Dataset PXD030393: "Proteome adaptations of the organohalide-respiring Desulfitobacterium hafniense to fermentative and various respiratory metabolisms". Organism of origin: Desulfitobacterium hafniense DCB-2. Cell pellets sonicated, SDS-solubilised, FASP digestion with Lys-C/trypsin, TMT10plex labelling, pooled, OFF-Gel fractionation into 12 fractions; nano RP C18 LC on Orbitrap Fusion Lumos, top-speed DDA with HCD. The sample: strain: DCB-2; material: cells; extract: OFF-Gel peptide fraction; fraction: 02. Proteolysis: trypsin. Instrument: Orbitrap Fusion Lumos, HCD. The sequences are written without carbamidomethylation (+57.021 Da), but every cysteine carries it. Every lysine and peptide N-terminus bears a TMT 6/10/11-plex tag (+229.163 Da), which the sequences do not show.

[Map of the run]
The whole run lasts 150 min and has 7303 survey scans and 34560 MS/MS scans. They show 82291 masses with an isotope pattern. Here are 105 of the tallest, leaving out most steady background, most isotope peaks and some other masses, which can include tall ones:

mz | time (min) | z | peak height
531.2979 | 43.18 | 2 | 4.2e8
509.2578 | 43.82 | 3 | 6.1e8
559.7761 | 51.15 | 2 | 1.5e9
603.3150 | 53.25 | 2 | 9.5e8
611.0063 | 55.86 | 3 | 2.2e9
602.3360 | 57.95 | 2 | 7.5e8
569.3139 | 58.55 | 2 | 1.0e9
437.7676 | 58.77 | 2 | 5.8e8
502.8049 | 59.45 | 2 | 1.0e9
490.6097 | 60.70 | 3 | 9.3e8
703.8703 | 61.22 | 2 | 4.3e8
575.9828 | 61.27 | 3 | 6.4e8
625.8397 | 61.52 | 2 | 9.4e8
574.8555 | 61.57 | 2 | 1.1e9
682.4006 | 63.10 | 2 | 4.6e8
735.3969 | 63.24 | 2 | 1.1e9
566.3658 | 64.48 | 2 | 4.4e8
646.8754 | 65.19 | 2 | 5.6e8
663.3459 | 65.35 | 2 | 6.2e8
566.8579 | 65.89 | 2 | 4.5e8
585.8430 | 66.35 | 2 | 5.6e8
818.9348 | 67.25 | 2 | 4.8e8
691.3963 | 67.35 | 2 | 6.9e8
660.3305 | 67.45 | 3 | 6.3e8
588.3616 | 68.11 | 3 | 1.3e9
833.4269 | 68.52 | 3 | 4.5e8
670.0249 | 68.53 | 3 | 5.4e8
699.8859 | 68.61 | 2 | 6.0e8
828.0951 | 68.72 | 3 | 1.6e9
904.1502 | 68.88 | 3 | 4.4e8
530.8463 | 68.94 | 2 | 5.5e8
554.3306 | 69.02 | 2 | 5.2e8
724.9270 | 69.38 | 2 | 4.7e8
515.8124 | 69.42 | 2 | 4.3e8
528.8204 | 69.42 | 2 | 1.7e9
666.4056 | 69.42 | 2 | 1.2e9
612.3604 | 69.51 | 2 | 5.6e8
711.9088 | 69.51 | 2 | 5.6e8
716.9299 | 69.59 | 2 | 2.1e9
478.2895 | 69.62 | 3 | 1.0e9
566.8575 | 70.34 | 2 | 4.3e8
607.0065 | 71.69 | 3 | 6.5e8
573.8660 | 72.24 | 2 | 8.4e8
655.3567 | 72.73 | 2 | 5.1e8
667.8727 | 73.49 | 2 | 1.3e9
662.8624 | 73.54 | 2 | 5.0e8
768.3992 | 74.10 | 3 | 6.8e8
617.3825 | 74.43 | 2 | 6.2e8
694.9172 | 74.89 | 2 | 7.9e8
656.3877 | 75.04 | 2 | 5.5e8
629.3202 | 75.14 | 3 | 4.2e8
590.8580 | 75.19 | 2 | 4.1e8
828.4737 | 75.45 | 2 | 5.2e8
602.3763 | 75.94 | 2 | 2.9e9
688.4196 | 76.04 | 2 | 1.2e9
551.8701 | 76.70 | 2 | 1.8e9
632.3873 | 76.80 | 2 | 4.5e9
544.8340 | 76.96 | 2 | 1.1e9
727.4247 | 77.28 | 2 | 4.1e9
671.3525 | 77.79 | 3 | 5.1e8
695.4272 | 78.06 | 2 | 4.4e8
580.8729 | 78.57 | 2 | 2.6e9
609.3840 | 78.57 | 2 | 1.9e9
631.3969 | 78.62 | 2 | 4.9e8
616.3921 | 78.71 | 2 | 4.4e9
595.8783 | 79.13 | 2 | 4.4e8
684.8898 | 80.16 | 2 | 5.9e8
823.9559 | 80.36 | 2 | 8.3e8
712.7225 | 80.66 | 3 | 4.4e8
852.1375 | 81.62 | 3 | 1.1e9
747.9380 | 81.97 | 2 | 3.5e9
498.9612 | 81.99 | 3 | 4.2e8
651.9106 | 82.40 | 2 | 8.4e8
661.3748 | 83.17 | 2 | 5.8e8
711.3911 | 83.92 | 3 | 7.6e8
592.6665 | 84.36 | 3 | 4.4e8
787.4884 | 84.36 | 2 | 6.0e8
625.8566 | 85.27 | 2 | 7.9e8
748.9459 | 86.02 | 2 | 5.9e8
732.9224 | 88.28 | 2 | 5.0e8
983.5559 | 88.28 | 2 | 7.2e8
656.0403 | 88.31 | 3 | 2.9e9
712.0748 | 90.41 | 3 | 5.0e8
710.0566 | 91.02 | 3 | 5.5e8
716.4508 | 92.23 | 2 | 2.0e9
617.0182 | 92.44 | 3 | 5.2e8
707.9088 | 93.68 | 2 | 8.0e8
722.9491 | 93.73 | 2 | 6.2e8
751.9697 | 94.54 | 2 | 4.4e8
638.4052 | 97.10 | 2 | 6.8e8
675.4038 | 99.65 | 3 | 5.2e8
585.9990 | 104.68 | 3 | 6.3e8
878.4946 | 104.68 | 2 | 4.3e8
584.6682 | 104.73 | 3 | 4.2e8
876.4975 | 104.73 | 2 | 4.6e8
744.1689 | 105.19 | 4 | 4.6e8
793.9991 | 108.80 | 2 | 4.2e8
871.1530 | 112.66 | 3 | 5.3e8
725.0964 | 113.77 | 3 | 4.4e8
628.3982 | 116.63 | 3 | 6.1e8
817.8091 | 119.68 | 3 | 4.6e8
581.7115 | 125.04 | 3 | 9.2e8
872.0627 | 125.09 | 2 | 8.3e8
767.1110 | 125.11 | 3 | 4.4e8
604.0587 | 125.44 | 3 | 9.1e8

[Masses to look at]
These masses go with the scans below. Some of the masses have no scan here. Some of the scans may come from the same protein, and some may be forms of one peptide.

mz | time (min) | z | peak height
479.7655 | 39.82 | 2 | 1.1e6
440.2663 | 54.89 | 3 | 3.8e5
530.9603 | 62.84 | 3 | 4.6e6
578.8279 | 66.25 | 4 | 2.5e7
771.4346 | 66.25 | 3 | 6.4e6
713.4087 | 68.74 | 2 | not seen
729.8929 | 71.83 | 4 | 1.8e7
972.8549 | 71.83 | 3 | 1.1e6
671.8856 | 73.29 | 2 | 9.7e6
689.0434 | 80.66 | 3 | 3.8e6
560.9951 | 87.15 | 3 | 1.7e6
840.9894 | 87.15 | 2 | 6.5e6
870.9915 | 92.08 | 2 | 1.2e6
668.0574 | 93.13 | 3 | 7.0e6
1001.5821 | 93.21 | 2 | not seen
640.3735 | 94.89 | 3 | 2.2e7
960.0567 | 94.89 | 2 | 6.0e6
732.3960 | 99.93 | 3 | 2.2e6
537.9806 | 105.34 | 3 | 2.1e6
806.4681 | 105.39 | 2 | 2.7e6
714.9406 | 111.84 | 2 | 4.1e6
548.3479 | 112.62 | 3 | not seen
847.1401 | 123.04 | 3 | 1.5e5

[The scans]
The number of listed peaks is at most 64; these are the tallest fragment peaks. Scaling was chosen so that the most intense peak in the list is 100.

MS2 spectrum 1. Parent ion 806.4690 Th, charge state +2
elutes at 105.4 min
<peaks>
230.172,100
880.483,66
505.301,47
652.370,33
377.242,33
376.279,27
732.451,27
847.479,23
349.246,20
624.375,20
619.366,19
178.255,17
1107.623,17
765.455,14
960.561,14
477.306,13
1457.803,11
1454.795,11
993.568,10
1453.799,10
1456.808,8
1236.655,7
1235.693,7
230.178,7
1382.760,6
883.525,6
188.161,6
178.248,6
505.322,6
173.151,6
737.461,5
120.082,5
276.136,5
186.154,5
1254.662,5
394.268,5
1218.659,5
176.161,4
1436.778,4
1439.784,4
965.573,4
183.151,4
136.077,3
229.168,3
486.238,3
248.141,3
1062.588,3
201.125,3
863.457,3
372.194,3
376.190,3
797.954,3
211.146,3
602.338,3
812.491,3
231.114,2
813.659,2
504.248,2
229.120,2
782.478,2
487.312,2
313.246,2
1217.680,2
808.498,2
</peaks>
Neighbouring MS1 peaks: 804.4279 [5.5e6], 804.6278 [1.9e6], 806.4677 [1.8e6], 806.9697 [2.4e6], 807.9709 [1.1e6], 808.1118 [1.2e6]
Marked peaks: y1 +K at 376.279, y2 +E at 505.322, y3 +N at 619.366, y4 +L at 732.451, y5 +D at 847.479, y6 +I at 960.561, y8 +QF at 1235.693, b1 +F at 377.242, b2 +Q at 505.301, b3 +F at 652.370, b4 +I at 765.455, b5 +D at 880.483, b6 +L at 993.568, b8 +NE at 1236.655, y2-H2O at 487.312, y3-NH3 at 602.338, y8-H2O at 1217.680, b5-NH3 at 863.457, a1 at 349.246, a2 at 477.306, a3 at 624.375, a4 at 737.461, a6 at 965.573, precursor-NH3(2+) at 797.954, internal ID-CO at 201.125, internal ID at 229.120, internal QF-CO at 248.141, internal QF at 276.136, internal FID at 376.190, internal QFID at 504.248, imm F at 120.082, whole tag at 230.172
Proposed sequence: FQFIDLNEK
Confidence: 0.99

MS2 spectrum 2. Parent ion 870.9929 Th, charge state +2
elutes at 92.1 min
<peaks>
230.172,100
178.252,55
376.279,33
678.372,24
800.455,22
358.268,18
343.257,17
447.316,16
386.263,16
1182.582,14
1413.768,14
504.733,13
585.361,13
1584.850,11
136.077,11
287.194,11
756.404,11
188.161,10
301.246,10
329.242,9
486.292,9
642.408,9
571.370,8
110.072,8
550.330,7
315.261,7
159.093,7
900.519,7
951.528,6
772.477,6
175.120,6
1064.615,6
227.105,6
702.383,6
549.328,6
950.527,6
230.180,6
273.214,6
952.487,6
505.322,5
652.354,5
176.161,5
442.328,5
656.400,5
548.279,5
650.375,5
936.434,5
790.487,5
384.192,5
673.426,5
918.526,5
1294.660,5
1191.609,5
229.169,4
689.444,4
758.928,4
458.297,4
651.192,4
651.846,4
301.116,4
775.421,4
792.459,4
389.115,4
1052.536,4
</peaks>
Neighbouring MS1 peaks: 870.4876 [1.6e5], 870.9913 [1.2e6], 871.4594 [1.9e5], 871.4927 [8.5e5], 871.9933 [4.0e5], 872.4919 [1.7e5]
Marked peaks: y1 +K at 376.279, y2 +A at 447.316, y4 +EL at 689.444, y5 +T at 790.487, y6 +C at 950.527, b1 +G at 287.194, b2 +V at 386.263, b3 +Y at 549.328, b4 +E at 678.372, b7 +ICT at 1052.536, b9 +EL at 1294.660, y5-H2O at 772.477, a2 at 358.268, a4 at 650.375, imm Y at 136.077, whole tag at 230.172, y6 13C at 951.528
Proposed sequence: GVYEICTELAK
Confidence: 0.99

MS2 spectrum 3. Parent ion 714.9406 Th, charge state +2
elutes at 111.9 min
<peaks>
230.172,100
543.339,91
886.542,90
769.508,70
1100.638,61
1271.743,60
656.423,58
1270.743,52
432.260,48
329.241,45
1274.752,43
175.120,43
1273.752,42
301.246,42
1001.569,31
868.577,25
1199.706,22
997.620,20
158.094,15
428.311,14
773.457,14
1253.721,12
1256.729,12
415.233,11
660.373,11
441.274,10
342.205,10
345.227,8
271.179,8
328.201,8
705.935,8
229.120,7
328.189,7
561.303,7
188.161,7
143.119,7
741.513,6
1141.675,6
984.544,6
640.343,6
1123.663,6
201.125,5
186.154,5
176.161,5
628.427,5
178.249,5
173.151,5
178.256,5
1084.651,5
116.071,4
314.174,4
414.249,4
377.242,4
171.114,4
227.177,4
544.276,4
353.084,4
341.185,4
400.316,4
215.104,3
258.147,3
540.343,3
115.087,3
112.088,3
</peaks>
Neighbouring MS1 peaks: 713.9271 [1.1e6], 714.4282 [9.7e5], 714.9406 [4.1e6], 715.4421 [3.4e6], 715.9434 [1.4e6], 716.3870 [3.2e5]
Marked peaks: y1 +R at 175.120, y3 +GL at 345.227, y4 +S at 432.260, y5 +E at 561.303, y6 +V at 660.373, y7 +L at 773.457, y8 +L at 886.542, y9 +D at 1001.569, y10 +V at 1100.638, b1 +V at 329.241, b2 +V at 428.311, b3 +D at 543.339, b4 +L at 656.423, b5 +L at 769.508, b6 +V at 868.577, b7 +E at 997.620, b8 +S at 1084.651, b9 +G at 1141.675, y1-NH3 at 158.094, y2-NH3 at 271.179, y3-NH3 at 328.201, y4-H2O at 414.249, y4-NH3 at 415.233, y5-NH3 at 544.276, y9-NH3 at 984.544, b9-H2O at 1123.663, a1 at 301.246, a2 at 400.316, a4 at 628.427, a5 at 741.513, precursor-H2O(2+) at 705.935, internal GL-CO at 143.119, internal GL at 171.114, internal DL-CO at 201.125, internal VD at 215.104, internal LL at 227.177, internal DL at 229.120, internal SGL at 258.147, internal VDL at 328.189, internal DLL at 342.205, internal VDLL at 441.274, imm R-NH3 at 112.088, whole tag at 230.172
Proposed sequence: VVDLLVESGLR
Confidence: 0.99

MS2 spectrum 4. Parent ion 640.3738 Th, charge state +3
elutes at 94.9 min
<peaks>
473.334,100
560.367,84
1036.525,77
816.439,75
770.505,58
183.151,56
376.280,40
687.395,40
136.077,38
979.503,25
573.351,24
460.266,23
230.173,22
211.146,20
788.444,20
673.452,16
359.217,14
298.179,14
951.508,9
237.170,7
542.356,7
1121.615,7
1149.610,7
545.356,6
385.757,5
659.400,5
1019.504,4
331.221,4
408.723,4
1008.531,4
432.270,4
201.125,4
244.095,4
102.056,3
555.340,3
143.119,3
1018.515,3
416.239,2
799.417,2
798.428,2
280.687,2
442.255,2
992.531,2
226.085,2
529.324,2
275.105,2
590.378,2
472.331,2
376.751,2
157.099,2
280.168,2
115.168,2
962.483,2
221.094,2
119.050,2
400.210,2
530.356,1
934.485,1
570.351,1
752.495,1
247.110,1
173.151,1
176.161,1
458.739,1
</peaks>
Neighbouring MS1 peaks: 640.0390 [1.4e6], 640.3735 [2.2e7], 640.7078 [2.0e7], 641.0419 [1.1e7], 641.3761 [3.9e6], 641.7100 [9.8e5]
Marked peaks: y1 +K at 376.280, y2 +P at 473.334, y2(2+) at 237.170, y3 +S at 560.367, y3(2+) at 280.687, y4 +I at 673.452, y5 +P at 770.505, y5(2+) at 385.757, b1 +E at 359.217, b2 +T at 460.266, b3 +L at 573.351, b4 +N at 687.395, b5 +E at 816.439, b6 +Y at 979.503, b7 +G at 1036.525, b8 +I at 1149.610, y3-H2O at 542.356, y5-H2O at 752.495, y5-H2O(2+) at 376.751, b2-H2O at 442.255, b3-H2O at 555.340, b5-H2O at 798.428, b5-NH3 at 799.417, b6-NH3 at 962.483, b7-H2O at 1018.515, b7-NH3 at 1019.504, a1 at 331.221, a2 at 432.270, a3 at 545.356, a4 at 659.400, a5 at 788.444, a6 at 951.508, a7 at 1008.531, a8 at 1121.615, internal IP-CO at 183.151, internal IS at 201.125, internal IP at 211.146, internal YG at 221.094, internal NE-H2O at 226.085, internal NE at 244.095, internal PIS-H2O at 280.168, internal PIS at 298.179, imm E at 102.056, imm Y at 136.077, whole tag at 230.173
Proposed sequence: ETLNEYGIPISPK
Confidence: 0.99

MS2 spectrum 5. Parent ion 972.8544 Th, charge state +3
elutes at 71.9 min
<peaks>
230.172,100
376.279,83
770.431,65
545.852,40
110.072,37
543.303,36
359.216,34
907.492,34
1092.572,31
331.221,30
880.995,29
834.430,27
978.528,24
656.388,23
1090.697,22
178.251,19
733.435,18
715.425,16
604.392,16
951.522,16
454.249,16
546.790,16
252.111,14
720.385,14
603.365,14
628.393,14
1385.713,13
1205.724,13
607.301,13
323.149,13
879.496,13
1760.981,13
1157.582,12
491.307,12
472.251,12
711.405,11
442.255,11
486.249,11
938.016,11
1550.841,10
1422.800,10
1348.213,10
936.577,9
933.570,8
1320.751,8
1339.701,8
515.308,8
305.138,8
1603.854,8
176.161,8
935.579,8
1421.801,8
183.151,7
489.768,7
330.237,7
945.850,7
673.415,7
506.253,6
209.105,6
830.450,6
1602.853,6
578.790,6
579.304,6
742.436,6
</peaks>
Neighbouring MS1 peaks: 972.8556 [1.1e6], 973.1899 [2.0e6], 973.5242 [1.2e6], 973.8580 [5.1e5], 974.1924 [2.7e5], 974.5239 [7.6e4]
Marked peaks: y1 +K at 376.279, y2 +D at 491.307, y3 +L at 604.392, y4 +E at 733.435, y5 +K at 1090.697, y5(2+) at 545.852, y6 +D at 1205.724, y6(2+) at 603.365, y7 +D at 1320.751, y8 +T at 1421.801, y8(2+) at 711.405, y9 +E at 1550.841, y11 +PI at 1760.981, y11(2+) at 880.995, y12(2+) +N at 938.016, b1 +E at 359.216, b2 +M(ox) at 506.253, b3 +T at 607.301, b4 +I at 720.385, b5 +N at 834.430, b6(2+) +H at 486.249, b8(2+) +AN at 578.790, b15(2+) at 1092.572, y4-H2O at 715.425, b2-CH4SO at 442.255, b3-CH4SO at 543.303, b4-CH4SO at 656.388, b5-CH4SO at 770.431, b6-CH4SO at 907.492, b7-CH4SO at 978.528, a1 at 331.221, a3 at 579.304, precursor-CH4SO(3+) at 951.522, internal HA at 209.105, internal NH at 252.111, internal NHA at 323.149, imm H at 110.072, whole tag at 230.172, y8 13C at 1422.800
Proposed sequence: EM(ox)TINHANPIETDDKELDK
Confidence: 0.99

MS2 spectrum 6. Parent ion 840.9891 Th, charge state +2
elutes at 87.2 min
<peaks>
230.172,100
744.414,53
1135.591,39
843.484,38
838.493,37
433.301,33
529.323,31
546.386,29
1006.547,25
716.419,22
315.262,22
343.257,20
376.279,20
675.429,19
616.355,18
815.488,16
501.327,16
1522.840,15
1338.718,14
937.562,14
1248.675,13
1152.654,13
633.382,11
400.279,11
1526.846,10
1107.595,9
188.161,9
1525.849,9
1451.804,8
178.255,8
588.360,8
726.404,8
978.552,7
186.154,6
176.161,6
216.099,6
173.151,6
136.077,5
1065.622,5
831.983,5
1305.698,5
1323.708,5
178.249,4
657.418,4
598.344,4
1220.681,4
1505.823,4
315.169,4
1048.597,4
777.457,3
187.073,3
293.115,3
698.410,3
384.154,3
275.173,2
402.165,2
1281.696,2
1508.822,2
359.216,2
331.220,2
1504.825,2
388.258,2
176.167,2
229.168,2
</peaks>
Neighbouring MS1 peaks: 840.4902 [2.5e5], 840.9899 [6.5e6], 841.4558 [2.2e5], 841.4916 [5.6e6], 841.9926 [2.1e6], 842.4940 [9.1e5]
Marked peaks: y1 +K at 376.279, y2 +G at 433.301, y3 +L at 546.386, y4 +E at 675.429, y5 +Y at 838.493, y6 +V at 937.562, y7 +Q at 1065.622, y8 +S at 1152.654, y9 +E at 1281.696, y10 +G at 1338.718, b1 +L at 343.257, b2 +G at 400.279, b3 +E at 529.323, b4 +S at 616.355, b5 +Q at 744.414, b6 +V at 843.484, b7 +Y at 1006.547, b8 +E at 1135.591, b9 +L at 1248.675, b10 +G at 1305.698, y4-H2O at 657.418, y7-NH3 at 1048.597, b4-H2O at 598.344, b5-H2O at 726.404, a1 at 315.262, a3 at 501.327, a4 at 588.360, a5 at 716.419, a6 at 815.488, a7 at 978.552, a8 at 1107.595, a9 at 1220.681, precursor-H2O(2+) at 831.983, internal GE at 187.073, internal SQ at 216.099, internal YE at 293.115, internal SQV at 315.169, internal GESQ at 402.165, imm Y at 136.077, whole tag at 230.172
Proposed sequence: LGESQVYELGK
Confidence: 0.99

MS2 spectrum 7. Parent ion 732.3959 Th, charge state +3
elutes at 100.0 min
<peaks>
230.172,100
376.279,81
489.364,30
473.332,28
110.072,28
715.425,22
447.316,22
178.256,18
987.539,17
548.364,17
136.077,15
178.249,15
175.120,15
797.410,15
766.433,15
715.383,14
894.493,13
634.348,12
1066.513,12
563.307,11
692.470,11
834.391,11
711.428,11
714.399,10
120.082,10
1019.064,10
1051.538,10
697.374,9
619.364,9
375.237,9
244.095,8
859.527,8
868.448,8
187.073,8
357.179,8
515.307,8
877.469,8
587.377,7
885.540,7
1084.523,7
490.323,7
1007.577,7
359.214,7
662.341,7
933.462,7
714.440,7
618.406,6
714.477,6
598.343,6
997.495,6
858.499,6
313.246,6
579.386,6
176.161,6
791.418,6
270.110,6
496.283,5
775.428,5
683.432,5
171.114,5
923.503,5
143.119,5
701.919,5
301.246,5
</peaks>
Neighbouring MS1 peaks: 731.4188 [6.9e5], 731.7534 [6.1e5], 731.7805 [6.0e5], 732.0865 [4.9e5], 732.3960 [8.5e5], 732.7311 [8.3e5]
Marked peaks: y1 +K at 376.279, y2 +N at 490.323, y3 +E at 619.364, y4 +F at 766.433, y5 +Q at 894.493, y6 +L at 1007.577, b3 +VGE at 515.307, b4 +M(ox) at 662.341, b5 +I at 775.428, b7 +FE at 1051.538, b10(2+) +HLQ at 715.383, y5-NH3 at 877.469, b4-CH4SO at 598.343, b5-CH4SO at 711.428, b6-CH4SO at 858.499, b7-CH4SO at 987.539, a1 at 301.246, a4 at 634.348, imm H at 110.072, imm F at 120.082, whole tag at 230.172
Proposed sequence: VGEM(ox)IFEHLQFENK
Confidence: 0.99

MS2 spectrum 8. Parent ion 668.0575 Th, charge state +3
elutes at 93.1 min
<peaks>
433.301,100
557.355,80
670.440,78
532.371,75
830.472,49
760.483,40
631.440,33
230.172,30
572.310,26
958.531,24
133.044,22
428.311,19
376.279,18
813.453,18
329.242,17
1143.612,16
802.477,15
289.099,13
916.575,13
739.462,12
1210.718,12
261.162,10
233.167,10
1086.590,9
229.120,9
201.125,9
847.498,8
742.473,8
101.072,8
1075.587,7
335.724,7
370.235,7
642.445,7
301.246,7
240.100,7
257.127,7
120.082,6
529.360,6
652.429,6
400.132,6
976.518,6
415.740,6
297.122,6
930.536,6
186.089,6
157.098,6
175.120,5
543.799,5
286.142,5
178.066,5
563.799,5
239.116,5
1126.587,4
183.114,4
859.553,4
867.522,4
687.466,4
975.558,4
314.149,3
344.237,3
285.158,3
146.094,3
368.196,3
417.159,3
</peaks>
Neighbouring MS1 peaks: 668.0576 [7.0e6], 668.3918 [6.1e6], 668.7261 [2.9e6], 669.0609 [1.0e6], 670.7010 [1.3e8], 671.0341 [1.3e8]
Marked peaks: y1 +K at 376.279, y2 +G at 433.301, y3 +V at 532.371, y4 +V at 631.440, y5 +E at 760.483, y6 +V at 859.553, y7 +G at 916.575, b1 +V at 329.242, b2 +V at 428.311, b3 +E at 557.355, b4 +L at 670.440, b5 +C at 830.472, b6 +Q at 958.531, b7 +Q at 1086.590, b8 +G at 1143.612, y5-H2O at 742.473, b4-H2O at 652.429, b8-NH3 at 1126.587, a1 at 301.246, a3 at 529.360, a4 at 642.445, a5 at 802.477, a6 at 930.536, internal GV at 157.098, internal QG at 186.089, internal VE-CO at 201.125, internal VE at 229.120, internal QQ at 257.127, internal QGV at 285.158, internal GVE at 286.142, internal CQ at 289.099, internal QQG at 314.149, internal CQQ at 417.159, imm Q at 101.072, imm C(cam) at 133.044, whole tag at 230.172
Proposed sequence: VVELCQQGVEVVGK
Confidence: 0.99

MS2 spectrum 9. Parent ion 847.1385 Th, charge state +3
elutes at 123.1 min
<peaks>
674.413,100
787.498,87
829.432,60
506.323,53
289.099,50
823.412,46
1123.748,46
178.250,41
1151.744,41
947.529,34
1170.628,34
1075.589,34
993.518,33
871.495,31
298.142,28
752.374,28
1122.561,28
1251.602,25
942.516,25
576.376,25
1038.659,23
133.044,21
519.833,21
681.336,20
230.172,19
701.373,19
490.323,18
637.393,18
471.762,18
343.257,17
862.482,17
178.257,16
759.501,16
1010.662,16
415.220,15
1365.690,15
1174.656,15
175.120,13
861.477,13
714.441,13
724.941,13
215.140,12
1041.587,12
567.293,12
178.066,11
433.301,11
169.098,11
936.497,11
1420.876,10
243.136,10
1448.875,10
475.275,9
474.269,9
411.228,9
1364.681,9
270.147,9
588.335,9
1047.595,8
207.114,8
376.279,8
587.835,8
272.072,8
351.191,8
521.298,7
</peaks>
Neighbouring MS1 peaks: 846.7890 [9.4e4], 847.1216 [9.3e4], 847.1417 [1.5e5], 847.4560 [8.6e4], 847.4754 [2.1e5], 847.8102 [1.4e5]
Marked peaks: y1 +K at 376.279, y2 +G at 433.301, y3 +G at 490.323, y4 +F at 637.393, y6 +SF at 871.495, b3 +STG at 475.275, b5 +PE at 701.373, b6 +Q at 829.432, b7 +I at 942.516, b8 +V at 1041.587, b9 +E at 1170.628, whole tag at 230.172
Proposed sequence: STGPEQIVEIANTVSFFGGK
Confidence: 0.99
Probably co-isolated: LYPAICQVLEEGIAANGTSFR, 3+, precursor 846.79. Ions: y1 at 175.120, b2 at 506.323, y5 at 567.293, b4 at 674.413, y6 at 681.336, y7 at 752.374, b5 at 787.498, y8 at 823.412, y9 at 936.497, b6 at 947.529, y10 at 993.518, b7 at 1075.589, y11 at 1122.561, b8 at 1174.656, y12 at 1251.602

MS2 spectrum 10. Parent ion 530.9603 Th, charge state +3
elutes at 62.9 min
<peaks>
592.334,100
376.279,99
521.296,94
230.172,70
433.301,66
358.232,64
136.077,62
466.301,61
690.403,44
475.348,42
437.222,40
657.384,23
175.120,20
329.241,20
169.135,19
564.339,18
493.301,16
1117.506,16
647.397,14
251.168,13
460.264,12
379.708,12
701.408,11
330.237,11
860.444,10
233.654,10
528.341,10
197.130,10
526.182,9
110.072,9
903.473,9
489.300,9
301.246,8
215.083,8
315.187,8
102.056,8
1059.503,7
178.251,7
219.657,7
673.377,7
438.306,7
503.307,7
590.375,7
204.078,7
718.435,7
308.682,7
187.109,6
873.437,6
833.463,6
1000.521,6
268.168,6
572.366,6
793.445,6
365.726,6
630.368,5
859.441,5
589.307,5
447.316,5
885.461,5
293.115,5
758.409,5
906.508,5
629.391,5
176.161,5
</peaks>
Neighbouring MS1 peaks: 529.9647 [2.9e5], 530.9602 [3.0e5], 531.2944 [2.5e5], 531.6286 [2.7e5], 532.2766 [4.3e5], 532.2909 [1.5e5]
Marked peaks: y1 +K at 376.279, y2 +G at 433.301, y4 +DV at 647.397, y5 +A at 718.435, y6 +D at 833.463, b1 +V at 329.241, b2 +H at 466.301, b2(2+) at 233.654, b3(2+) +Y at 315.187, b4 +E at 758.409, b4(2+) at 379.708, b5 +D at 873.437, b5(2+) at 437.222, b7 +AD at 1059.503, y4-H2O at 629.391, y4-NH3 at 630.368, y5-NH3 at 701.408, a1 at 301.246, a2 at 438.306, imm E at 102.056, imm H at 110.072, imm Y at 136.077, whole tag at 230.172
Proposed sequence: VHYEDADVGK
Confidence: 0.99

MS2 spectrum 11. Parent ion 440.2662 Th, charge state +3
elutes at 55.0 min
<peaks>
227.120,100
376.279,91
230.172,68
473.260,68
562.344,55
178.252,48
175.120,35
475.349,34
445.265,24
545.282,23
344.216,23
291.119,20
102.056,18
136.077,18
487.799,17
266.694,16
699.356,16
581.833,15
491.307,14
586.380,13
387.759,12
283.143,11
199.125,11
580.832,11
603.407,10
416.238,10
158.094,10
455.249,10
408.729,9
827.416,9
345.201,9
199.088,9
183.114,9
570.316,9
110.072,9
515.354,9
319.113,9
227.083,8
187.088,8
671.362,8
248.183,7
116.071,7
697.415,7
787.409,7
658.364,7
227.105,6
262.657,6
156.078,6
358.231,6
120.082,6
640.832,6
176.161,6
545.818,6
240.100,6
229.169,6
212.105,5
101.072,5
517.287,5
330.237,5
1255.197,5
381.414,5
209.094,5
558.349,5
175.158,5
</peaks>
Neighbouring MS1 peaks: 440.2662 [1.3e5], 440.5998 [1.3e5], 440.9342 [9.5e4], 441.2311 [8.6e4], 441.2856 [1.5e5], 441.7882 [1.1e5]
Marked peaks: y1 +R at 175.120, y2(2+) +K at 266.694, y4(2+) +LE at 387.759, y6(2+) +AE at 487.799, b1 +D at 345.201, b2 +A at 416.238, b3 +E at 545.282, b4 +L at 658.364, b5 +E at 787.409, y1-NH3 at 158.094, y2-NH3 at 515.354, a3 at 517.287, imm E at 102.056, whole tag at 230.172
Proposed sequence: DAELEKR
Confidence: 0.99

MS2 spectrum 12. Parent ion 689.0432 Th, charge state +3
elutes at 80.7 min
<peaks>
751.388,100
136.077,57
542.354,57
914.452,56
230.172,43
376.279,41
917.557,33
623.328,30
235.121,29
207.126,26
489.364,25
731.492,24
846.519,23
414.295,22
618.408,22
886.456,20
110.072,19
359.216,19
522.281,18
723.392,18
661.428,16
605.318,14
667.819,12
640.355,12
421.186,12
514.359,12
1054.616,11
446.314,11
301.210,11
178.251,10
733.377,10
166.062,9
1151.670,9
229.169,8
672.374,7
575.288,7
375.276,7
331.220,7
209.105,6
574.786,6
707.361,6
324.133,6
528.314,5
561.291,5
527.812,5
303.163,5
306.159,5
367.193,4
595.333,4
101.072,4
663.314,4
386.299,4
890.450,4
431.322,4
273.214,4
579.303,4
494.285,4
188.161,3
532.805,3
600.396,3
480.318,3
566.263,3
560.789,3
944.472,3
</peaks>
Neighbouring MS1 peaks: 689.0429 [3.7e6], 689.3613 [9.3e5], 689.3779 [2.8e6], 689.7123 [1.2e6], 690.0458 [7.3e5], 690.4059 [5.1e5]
Marked peaks: y1 +K at 376.279, y2 +I at 489.364, y3 +E at 618.408, y4 +L at 731.492, y5 +D at 846.519, y6 +A at 917.557, y7 +H at 1054.616, y7(2+) at 527.812, y8 +P at 1151.670, b1 +E at 359.216, b2 +Y at 522.281, b3 +T at 623.328, b4 +Q at 751.388, b5 +Y at 914.452, b7(2+) +PH at 574.786, b9(2+) +AD at 667.819, y3-H2O at 600.396, b3-H2O at 605.318, b4-H2O at 733.377, a1 at 331.220, a2 at 494.285, a3 at 595.333, a4 at 723.392, a5 at 886.456, internal PH-CO at 207.126, internal HA at 209.105, internal PH at 235.121, internal PHA at 306.159, internal HAD at 324.133, internal PHAD at 421.186, internal PHADLE at 663.314, imm Q at 101.072, imm H at 110.072, imm Y at 136.077, whole tag at 230.172, y7(2+) 13C at 528.314, b7(2+) 13C at 575.288
Proposed sequence: EYTQYPHADLEIK
Confidence: 0.99

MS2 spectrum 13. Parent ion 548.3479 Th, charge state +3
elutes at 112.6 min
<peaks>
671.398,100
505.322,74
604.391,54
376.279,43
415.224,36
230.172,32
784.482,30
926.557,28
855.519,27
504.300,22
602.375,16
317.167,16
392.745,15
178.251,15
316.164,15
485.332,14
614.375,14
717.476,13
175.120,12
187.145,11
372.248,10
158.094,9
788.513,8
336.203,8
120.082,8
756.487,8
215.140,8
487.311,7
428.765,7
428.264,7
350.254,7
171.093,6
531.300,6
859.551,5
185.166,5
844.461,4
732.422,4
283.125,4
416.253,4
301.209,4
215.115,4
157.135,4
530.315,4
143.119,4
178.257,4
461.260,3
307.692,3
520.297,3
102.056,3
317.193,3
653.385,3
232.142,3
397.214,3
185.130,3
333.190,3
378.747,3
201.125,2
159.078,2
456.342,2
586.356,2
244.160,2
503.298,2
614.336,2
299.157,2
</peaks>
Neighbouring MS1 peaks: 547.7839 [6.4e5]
Marked peaks: y1 +K at 376.279, y2 +E at 505.322, y3 +V at 604.391, y4 +I at 717.476, y5 +A at 788.513, y6 +A at 859.551, b1 +A at 301.209, b2 +A at 372.248, b3 +L at 485.332, b4 +E at 614.375, b5 +G at 671.398, b6 +I at 784.482, b7 +A at 855.519, b8 +A at 926.557, y2-H2O at 487.311, y2-H2O(2+) at 244.160, b5-H2O at 653.385, a6 at 756.487, internal AL-CO at 157.135, internal AL at 185.130, imm E at 102.056, whole tag at 230.172
Proposed sequence: AALEGIAAIVEK
Confidence: 0.99

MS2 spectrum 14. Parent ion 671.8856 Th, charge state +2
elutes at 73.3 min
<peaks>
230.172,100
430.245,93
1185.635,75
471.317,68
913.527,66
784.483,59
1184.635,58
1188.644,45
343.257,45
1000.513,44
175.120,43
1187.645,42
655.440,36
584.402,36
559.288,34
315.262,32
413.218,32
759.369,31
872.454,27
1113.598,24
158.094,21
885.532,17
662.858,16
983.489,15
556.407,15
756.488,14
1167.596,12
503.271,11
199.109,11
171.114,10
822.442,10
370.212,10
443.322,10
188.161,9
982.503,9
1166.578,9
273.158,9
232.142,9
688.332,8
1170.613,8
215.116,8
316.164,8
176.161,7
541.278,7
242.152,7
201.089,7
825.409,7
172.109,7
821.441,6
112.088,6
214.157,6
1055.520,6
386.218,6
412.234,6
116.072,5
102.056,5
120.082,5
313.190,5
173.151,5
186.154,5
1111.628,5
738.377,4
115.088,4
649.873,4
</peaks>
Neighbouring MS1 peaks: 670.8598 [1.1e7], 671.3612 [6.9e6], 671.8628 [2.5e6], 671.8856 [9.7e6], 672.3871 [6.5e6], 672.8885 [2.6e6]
Marked peaks: y1 +R at 175.120, y2 +G at 232.142, y4 +PT at 430.245, y5 +E at 559.288, y6 +E at 688.332, y7 +A at 759.369, y8 +I at 872.454, y9 +Q at 1000.513, b1 +L at 343.257, b2 +Q at 471.317, b3 +I at 584.402, b4 +A at 655.440, b5 +E at 784.483, b6 +E at 913.527, b8 +PT at 1111.628, y1-NH3 at 158.094, y2-NH3 at 215.116, y3-NH3 at 316.164, y4-H2O at 412.234, y4-NH3 at 413.218, y5-H2O at 541.278, y9-H2O at 982.503, y9-NH3 at 983.489, a1 at 315.262, a2 at 443.322, a3 at 556.407, a5 at 756.488, a6 at 885.532, internal PT-CO at 171.114, internal PT at 199.109, internal AE at 201.089, internal QI-CO at 214.157, internal QI at 242.152, internal QIA at 313.190, imm E at 102.056, imm R-NH3 at 112.088, whole tag at 230.172
Proposed sequence: LQIAEEPTGR
Confidence: 0.99

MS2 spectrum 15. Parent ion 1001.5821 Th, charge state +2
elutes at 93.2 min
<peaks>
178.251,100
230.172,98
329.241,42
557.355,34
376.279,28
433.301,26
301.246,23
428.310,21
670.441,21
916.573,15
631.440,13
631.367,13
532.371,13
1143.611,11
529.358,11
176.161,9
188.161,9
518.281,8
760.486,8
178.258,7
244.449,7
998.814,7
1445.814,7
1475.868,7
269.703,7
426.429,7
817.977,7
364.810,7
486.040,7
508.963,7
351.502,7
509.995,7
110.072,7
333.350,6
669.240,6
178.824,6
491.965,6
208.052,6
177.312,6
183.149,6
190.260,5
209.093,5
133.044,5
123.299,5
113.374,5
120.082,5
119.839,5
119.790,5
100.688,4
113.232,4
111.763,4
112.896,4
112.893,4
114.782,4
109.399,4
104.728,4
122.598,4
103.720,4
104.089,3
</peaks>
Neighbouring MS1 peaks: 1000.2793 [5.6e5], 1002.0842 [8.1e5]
The same neutral mass as scan 8, at another charge and at about the same time. Recurring here: scan 8's b4, b8, y1, y2, y3, y4, y5 and y7.
Marked peaks: y1 +K at 376.279, y2 +G at 433.301, y3 +V at 532.371, y4 +V at 631.440, y5 +E at 760.486, y7 +GV at 916.573, y11 at 1445.814, b1 +V at 329.241, b2 +V at 428.310, b3 +E at 557.355, b4 +L at 670.441, b8 at 1143.611, a1 at 301.246, a3 at 529.358, imm C(cam) at 133.044, whole tag at 230.172
Proposed sequence: VVELCQQGVEVVGK
Confidence: 0.99

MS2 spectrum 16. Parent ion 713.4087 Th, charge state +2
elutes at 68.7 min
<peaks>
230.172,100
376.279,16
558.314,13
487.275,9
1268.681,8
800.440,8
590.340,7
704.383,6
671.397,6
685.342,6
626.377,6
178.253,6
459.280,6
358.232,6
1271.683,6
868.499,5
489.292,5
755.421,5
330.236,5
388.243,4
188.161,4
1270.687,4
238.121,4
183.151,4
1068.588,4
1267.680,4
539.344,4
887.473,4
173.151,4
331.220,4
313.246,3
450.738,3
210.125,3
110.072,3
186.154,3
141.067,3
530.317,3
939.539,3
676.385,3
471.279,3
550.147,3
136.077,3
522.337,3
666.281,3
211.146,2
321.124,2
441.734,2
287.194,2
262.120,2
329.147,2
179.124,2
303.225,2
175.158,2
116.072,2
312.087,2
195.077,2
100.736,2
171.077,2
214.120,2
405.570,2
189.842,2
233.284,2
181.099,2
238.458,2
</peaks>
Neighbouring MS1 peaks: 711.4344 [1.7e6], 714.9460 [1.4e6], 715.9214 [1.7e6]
Marked peaks: y1 +K at 376.279, y2 +Y at 539.344, y3 +S at 626.377, y4 +E at 755.421, y5 +I at 868.499, y6 +A at 939.539, y7 +E at 1068.588, b1 +Q at 358.232, b2 +E at 487.275, b3 +A at 558.314, b4 +I at 671.397, b5 +E at 800.440, b6 +S at 887.473, a1 at 330.236, a2 at 459.280, a3 at 530.317, imm Y at 136.077, whole tag at 230.172
Proposed sequence: QEAIESYK
Confidence: 0.99

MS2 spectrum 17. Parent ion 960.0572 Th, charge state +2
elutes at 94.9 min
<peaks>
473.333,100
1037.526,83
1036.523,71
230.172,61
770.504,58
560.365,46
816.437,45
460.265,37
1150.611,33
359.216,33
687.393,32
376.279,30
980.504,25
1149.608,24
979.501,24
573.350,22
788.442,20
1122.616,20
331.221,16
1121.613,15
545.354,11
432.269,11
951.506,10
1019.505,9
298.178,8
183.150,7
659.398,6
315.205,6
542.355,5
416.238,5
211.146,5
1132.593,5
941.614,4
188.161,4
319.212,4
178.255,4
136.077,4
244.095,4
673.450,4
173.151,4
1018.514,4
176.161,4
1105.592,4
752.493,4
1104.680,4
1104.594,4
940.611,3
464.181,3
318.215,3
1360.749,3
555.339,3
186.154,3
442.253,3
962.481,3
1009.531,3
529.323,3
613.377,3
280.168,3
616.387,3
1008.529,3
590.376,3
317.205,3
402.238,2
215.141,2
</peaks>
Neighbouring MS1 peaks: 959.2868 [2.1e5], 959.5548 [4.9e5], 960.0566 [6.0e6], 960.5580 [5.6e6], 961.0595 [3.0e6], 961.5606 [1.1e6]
The same neutral mass as scan 4, in a different charge state and at about the same time. Shared peaks include that scan's b6, b7, b8, y1, y2, y3, y4 and y5.
Marked peaks: y1 +K at 376.279, y2 +P at 473.333, y3 +S at 560.365, y4 +I at 673.450, y5 +P at 770.504, y7 +GI at 940.611, b1 +E at 359.216, b2 +T at 460.265, b3 +L at 573.350, b4 +N at 687.393, b5 +E at 816.437, b6 +Y at 979.501, b7 +G at 1036.523, b8 +I at 1149.608, y3-H2O at 542.355, y5-H2O at 752.493, b2-H2O at 442.253, b3-H2O at 555.339, b6-NH3 at 962.481, b7-H2O at 1018.514, b7-NH3 at 1019.505, a1 at 331.221, a2 at 432.269, a3 at 545.354, a4 at 659.398, a5 at 788.442, a6 at 951.506, a7 at 1008.529, a8 at 1121.613, internal IP-CO at 183.150, internal IP at 211.146, internal TL at 215.141, internal NE at 244.095, internal PIS-H2O at 280.168, internal PIS at 298.178, internal NEYG at 464.181, imm Y at 136.077, whole tag at 230.172, b6 13C at 980.504, a7 13C at 1009.531, b7 13C at 1037.526, a8 13C at 1122.616, b8 13C at 1150.611
Proposed sequence: ETLNEYGIPISPK
Confidence: 0.99

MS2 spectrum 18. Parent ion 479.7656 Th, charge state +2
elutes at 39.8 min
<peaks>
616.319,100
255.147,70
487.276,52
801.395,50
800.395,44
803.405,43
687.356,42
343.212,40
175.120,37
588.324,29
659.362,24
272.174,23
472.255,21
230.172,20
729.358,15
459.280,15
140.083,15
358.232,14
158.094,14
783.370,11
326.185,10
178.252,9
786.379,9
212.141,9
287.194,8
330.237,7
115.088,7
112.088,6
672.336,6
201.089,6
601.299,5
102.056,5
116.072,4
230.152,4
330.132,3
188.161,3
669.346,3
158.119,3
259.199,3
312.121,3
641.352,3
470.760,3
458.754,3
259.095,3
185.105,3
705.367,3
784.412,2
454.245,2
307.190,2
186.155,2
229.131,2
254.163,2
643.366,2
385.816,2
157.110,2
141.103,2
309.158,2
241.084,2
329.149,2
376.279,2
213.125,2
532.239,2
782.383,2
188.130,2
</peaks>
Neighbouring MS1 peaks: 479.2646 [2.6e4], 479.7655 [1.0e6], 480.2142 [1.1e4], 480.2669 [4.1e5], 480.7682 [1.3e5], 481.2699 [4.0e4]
Marked peaks: y1 +R at 175.120, y2 +P at 272.174, y3 +A at 343.212, y4 +E at 472.255, y5 +E at 601.299, y6 +A at 672.336, b1 +G at 287.194, b2 +A at 358.232, b3 +E at 487.276, b4 +E at 616.319, b5 +A at 687.356, b6 +P at 784.412, y1-H2O at 157.110, y1-NH3 at 158.094, y2-H2O at 254.163, y2-NH3 at 255.147, y3-NH3 at 326.185, y4-H2O at 454.245, b5-H2O at 669.346, a1 at 259.199, a2 at 330.237, a3 at 459.280, a4 at 588.324, a5 at 659.362, precursor-H2O(2+) at 470.760, internal AE at 201.089, internal EE-H2O at 241.084, internal EE at 259.095, internal AEE-H2O at 312.121, internal AEE at 330.132, imm E at 102.056, imm R-NH3 at 112.088, whole tag at 230.172
Proposed sequence: GAEEAPR
Confidence: 0.99

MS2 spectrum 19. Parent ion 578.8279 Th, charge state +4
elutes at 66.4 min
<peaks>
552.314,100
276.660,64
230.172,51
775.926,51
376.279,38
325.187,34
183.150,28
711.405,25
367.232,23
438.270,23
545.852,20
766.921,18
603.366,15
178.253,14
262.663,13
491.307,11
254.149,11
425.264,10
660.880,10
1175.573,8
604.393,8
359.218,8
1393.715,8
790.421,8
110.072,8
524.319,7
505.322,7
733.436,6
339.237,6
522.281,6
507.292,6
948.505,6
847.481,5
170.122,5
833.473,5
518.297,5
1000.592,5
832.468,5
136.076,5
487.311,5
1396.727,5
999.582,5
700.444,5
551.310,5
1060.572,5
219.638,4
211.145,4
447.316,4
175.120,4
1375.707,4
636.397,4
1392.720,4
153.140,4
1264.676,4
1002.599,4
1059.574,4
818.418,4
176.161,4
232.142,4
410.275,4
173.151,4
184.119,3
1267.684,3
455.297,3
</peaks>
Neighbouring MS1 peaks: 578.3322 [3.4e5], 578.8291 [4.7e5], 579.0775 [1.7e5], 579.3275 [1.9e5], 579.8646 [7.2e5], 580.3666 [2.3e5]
Against scan 5, this peptide measures about 604.26 Da lighter. The peaks in common include scan 5's y1, y2, y3, y4, y5(2+), y6(2+) and y8(2+). Shifted by that mass, divided by the ion's charge: scan 5's b6(2+) to 184.119 (b1(2+) here), b8(2+) to 276.660 (b3(2+) here).
Marked peaks: y1 +K at 376.279, y2 +D at 491.307, y3 +L at 604.393, y4 +E at 733.436, y5(2+) +K at 545.852, y6(2+) +D at 603.366, y7(2+) +D at 660.880, y8(2+) +T at 711.405, y9(2+) +E at 775.926, y10(2+) +I at 832.468, b1 +H at 367.232, b1(2+) at 184.119, b2 +A at 438.270, b2(2+) at 219.638, b3 +N at 552.314, b3(2+) at 276.660, b4(2+) +P at 325.187, y9-H2O(2+) at 766.921, a1 at 339.237, a2 at 410.275, a3 at 524.319, internal PI-CO at 183.150, internal PI at 211.145, internal KE at 487.311, imm H at 110.072, whole tag at 230.172
Proposed sequence: HANPIETDDKELDK
Confidence: 0.99

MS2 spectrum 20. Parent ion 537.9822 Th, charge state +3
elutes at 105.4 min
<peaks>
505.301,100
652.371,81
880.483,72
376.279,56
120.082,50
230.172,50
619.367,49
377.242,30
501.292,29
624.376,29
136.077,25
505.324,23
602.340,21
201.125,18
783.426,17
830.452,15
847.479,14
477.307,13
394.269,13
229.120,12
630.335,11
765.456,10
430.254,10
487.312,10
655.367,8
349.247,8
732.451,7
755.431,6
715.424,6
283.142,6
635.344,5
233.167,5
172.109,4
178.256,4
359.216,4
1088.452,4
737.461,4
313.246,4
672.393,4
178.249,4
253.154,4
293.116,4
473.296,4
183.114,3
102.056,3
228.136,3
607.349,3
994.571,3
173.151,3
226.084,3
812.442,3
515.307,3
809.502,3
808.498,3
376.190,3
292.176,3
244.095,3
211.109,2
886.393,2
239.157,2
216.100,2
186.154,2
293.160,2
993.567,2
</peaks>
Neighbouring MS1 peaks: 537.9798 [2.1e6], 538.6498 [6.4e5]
Same neutral mass as scan 1, in a different charge state and at about the same time. Shared peaks include that scan's b4, b5, b6, y1, y2, y3, y4 and y5.
Marked peaks: y1 +K at 376.279, y2 +E at 505.324, y3 +N at 619.367, y4 +L at 732.451, y5 +D at 847.479, b1 +F at 377.242, b2 +Q at 505.301, b3 +F at 652.371, b4 +I at 765.456, b5 +D at 880.483, b6 +L at 993.567, y2-H2O at 487.312, y3-NH3 at 602.340, y4-NH3 at 715.424, y5-NH3 at 830.452, b3-NH3 at 635.344, a1 at 349.247, a2 at 477.307, a3 at 624.376, a4 at 737.461, internal ID-CO at 201.125, internal NE-CO at 216.100, internal NE-H2O at 226.084, internal LN at 228.136, internal ID at 229.120, internal NE at 244.095, internal FID at 376.190, imm E at 102.056, imm F at 120.082, whole tag at 230.172
Proposed sequence: FQFIDLNEK
Confidence: 0.99

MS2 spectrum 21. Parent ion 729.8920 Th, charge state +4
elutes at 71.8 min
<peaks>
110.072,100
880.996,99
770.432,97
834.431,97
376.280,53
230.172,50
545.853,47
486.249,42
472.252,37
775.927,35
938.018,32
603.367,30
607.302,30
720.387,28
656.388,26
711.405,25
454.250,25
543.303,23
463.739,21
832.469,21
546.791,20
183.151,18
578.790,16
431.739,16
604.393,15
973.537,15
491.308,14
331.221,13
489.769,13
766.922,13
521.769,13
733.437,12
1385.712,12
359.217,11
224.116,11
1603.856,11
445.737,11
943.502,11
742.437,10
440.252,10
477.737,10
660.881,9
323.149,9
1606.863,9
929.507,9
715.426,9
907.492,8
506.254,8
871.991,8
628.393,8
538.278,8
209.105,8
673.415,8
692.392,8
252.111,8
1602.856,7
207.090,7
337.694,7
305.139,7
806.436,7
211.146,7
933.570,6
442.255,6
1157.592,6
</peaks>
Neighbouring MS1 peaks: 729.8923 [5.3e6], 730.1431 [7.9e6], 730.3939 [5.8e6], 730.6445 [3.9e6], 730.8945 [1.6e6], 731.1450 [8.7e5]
Same neutral mass as scan 5, in a different charge state and at about the same time. Recurring here: that scan's y2, y3, y4, y5(2+), y6(2+), y8(2+), y11(2+) and y12(2+).
Marked peaks: y1 +K at 376.280, y2 +D at 491.308, y3 +L at 604.393, y4 +E at 733.437, y5(2+) +K at 545.853, y6(2+) +D at 603.367, y7(2+) +D at 660.881, y8(2+) +T at 711.405, y9(2+) +E at 775.927, y10(2+) +I at 832.469, y11(2+) +P at 880.996, y12(2+) +N at 938.018, y13(2+) +A at 973.537, b1 +E at 359.217, b2 +M(ox) at 506.254, b3 +T at 607.302, b4 +I at 720.387, b5 +N at 834.431, b6(2+) +H at 486.249, b7(2+) +A at 521.769, b8(2+) +N at 578.790, y4-H2O at 715.426, y9-H2O(2+) at 766.922, y11-H2O(2+) at 871.991, y12-NH3(2+) at 929.507, b2-CH4SO at 442.255, b3-CH4SO at 543.303, b4-CH4SO at 656.388, b5-CH4SO at 770.432, b6-CH4SO at 907.492, b6-NH3(2+) at 477.737, a1 at 331.221, a4 at 692.392, a5 at 806.436, internal PI-CO at 183.151, internal HA at 209.105, internal PI at 211.146, internal NH-CO at 224.116, internal NH at 252.111, internal NHA at 323.149, imm H at 110.072, whole tag at 230.172
Proposed sequence: EM(ox)TINHANPIETDDKELDK
Confidence: 0.99

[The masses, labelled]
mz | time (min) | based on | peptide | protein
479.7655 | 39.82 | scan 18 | GAEEAPR | DNA polymerase III subunit delta (B8FUQ1)
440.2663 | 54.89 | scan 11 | DAELEKR | DUF3800 domain-containing protein (B8FRC6)
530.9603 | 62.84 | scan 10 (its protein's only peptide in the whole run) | VHYEDADVGK | Ribonuclease H (B8FYP4) (rests on one peptide)
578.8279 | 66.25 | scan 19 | HANPIETDDKELDK | Uncharacterized protein (B8G2E8)
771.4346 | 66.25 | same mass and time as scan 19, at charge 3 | HANPIETDDKELDK | Uncharacterized protein (B8G2E8)
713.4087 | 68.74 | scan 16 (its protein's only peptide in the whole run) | QEAIESYK | Tetratricopeptide TPR_2 repeat protein (B8FSE6) (rests on one peptide)
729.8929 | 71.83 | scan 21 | EM(ox)TINHANPIETDDKELDK | Uncharacterized protein (B8G2E8)
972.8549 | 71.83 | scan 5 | EM(ox)TINHANPIETDDKELDK | Uncharacterized protein (B8G2E8)
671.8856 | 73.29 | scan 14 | LQIAEEPTGR | DUF3800 domain-containing protein (B8FRC6)
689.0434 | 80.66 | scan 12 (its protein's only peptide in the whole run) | EYTQYPHADLEIK | tRNA 2-selenouridine synthase (B8G092) (rests on one peptide)
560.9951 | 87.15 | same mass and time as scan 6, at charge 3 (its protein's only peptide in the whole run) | LGESQVYELGK | Uncharacterized protein (B8FPX0) (rests on one peptide)
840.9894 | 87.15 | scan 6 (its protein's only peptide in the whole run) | LGESQVYELGK | Uncharacterized protein (B8FPX0) (rests on one peptide)
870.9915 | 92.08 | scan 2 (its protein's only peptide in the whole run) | GVYEICTELAK | Anaerobic dimethyl sulfoxide reductase, A subunit, DmsA/YnfE family (B8FV81) (rests on one peptide)
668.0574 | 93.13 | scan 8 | VVELCQQGVEVVGK | Cobalamin B12-binding domain protein (B8FYM9)
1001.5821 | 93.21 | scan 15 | VVELCQQGVEVVGK | Cobalamin B12-binding domain protein (B8FYM9)
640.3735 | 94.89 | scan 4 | ETLNEYGIPISPK | Uncharacterized protein (B8G2E8)
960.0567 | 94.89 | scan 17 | ETLNEYGIPISPK | Uncharacterized protein (B8G2E8)
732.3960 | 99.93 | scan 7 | VGEM(ox)IFEHLQFENK | Uncharacterized protein (B8G2E8)
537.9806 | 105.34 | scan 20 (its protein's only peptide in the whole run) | FQFIDLNEK | Arsenate reductase and related (B8FYN7) (rests on one peptide)
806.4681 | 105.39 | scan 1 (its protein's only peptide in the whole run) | FQFIDLNEK | Arsenate reductase and related (B8FYN7) (rests on one peptide)
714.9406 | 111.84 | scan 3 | VVDLLVESGLR | Cobalamin B12-binding domain protein (B8FYM9)
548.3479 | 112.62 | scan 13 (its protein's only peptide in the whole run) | AALEGIAAIVEK | YviE (B8FTV8) (rests on one peptide)
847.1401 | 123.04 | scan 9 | STGPEQIVEIANTVSFFGGK | DNA polymerase III subunit delta (B8FUQ1)

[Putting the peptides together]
- Scans 3, 8 and 15: 2 peptides of Cobalamin B12-binding domain protein (Dhaf_2929, B8FYM9). These scans cover residues 34-47 and 156-166 of its 216 residues.
- Scans 4, 5, 7, 17, 19 and 21: 4 peptides of Uncharacterized protein (Dhaf_3280, B8G2E8). These scans cover residues 184-196, 248-266 and 323-336 of its 369 residues.
- Scans 9 and 18: 2 peptides of DNA polymerase III subunit delta (Dhaf_4316, B8FUQ1). These scans cover residues 58-77 and 267-273 of its 332 residues.
- Scans 11 and 14: 2 peptides of DUF3800 domain-containing protein (Dhaf_2004, B8FRC6). These scans cover residues 131-140 and 252-258 of its 382 residues.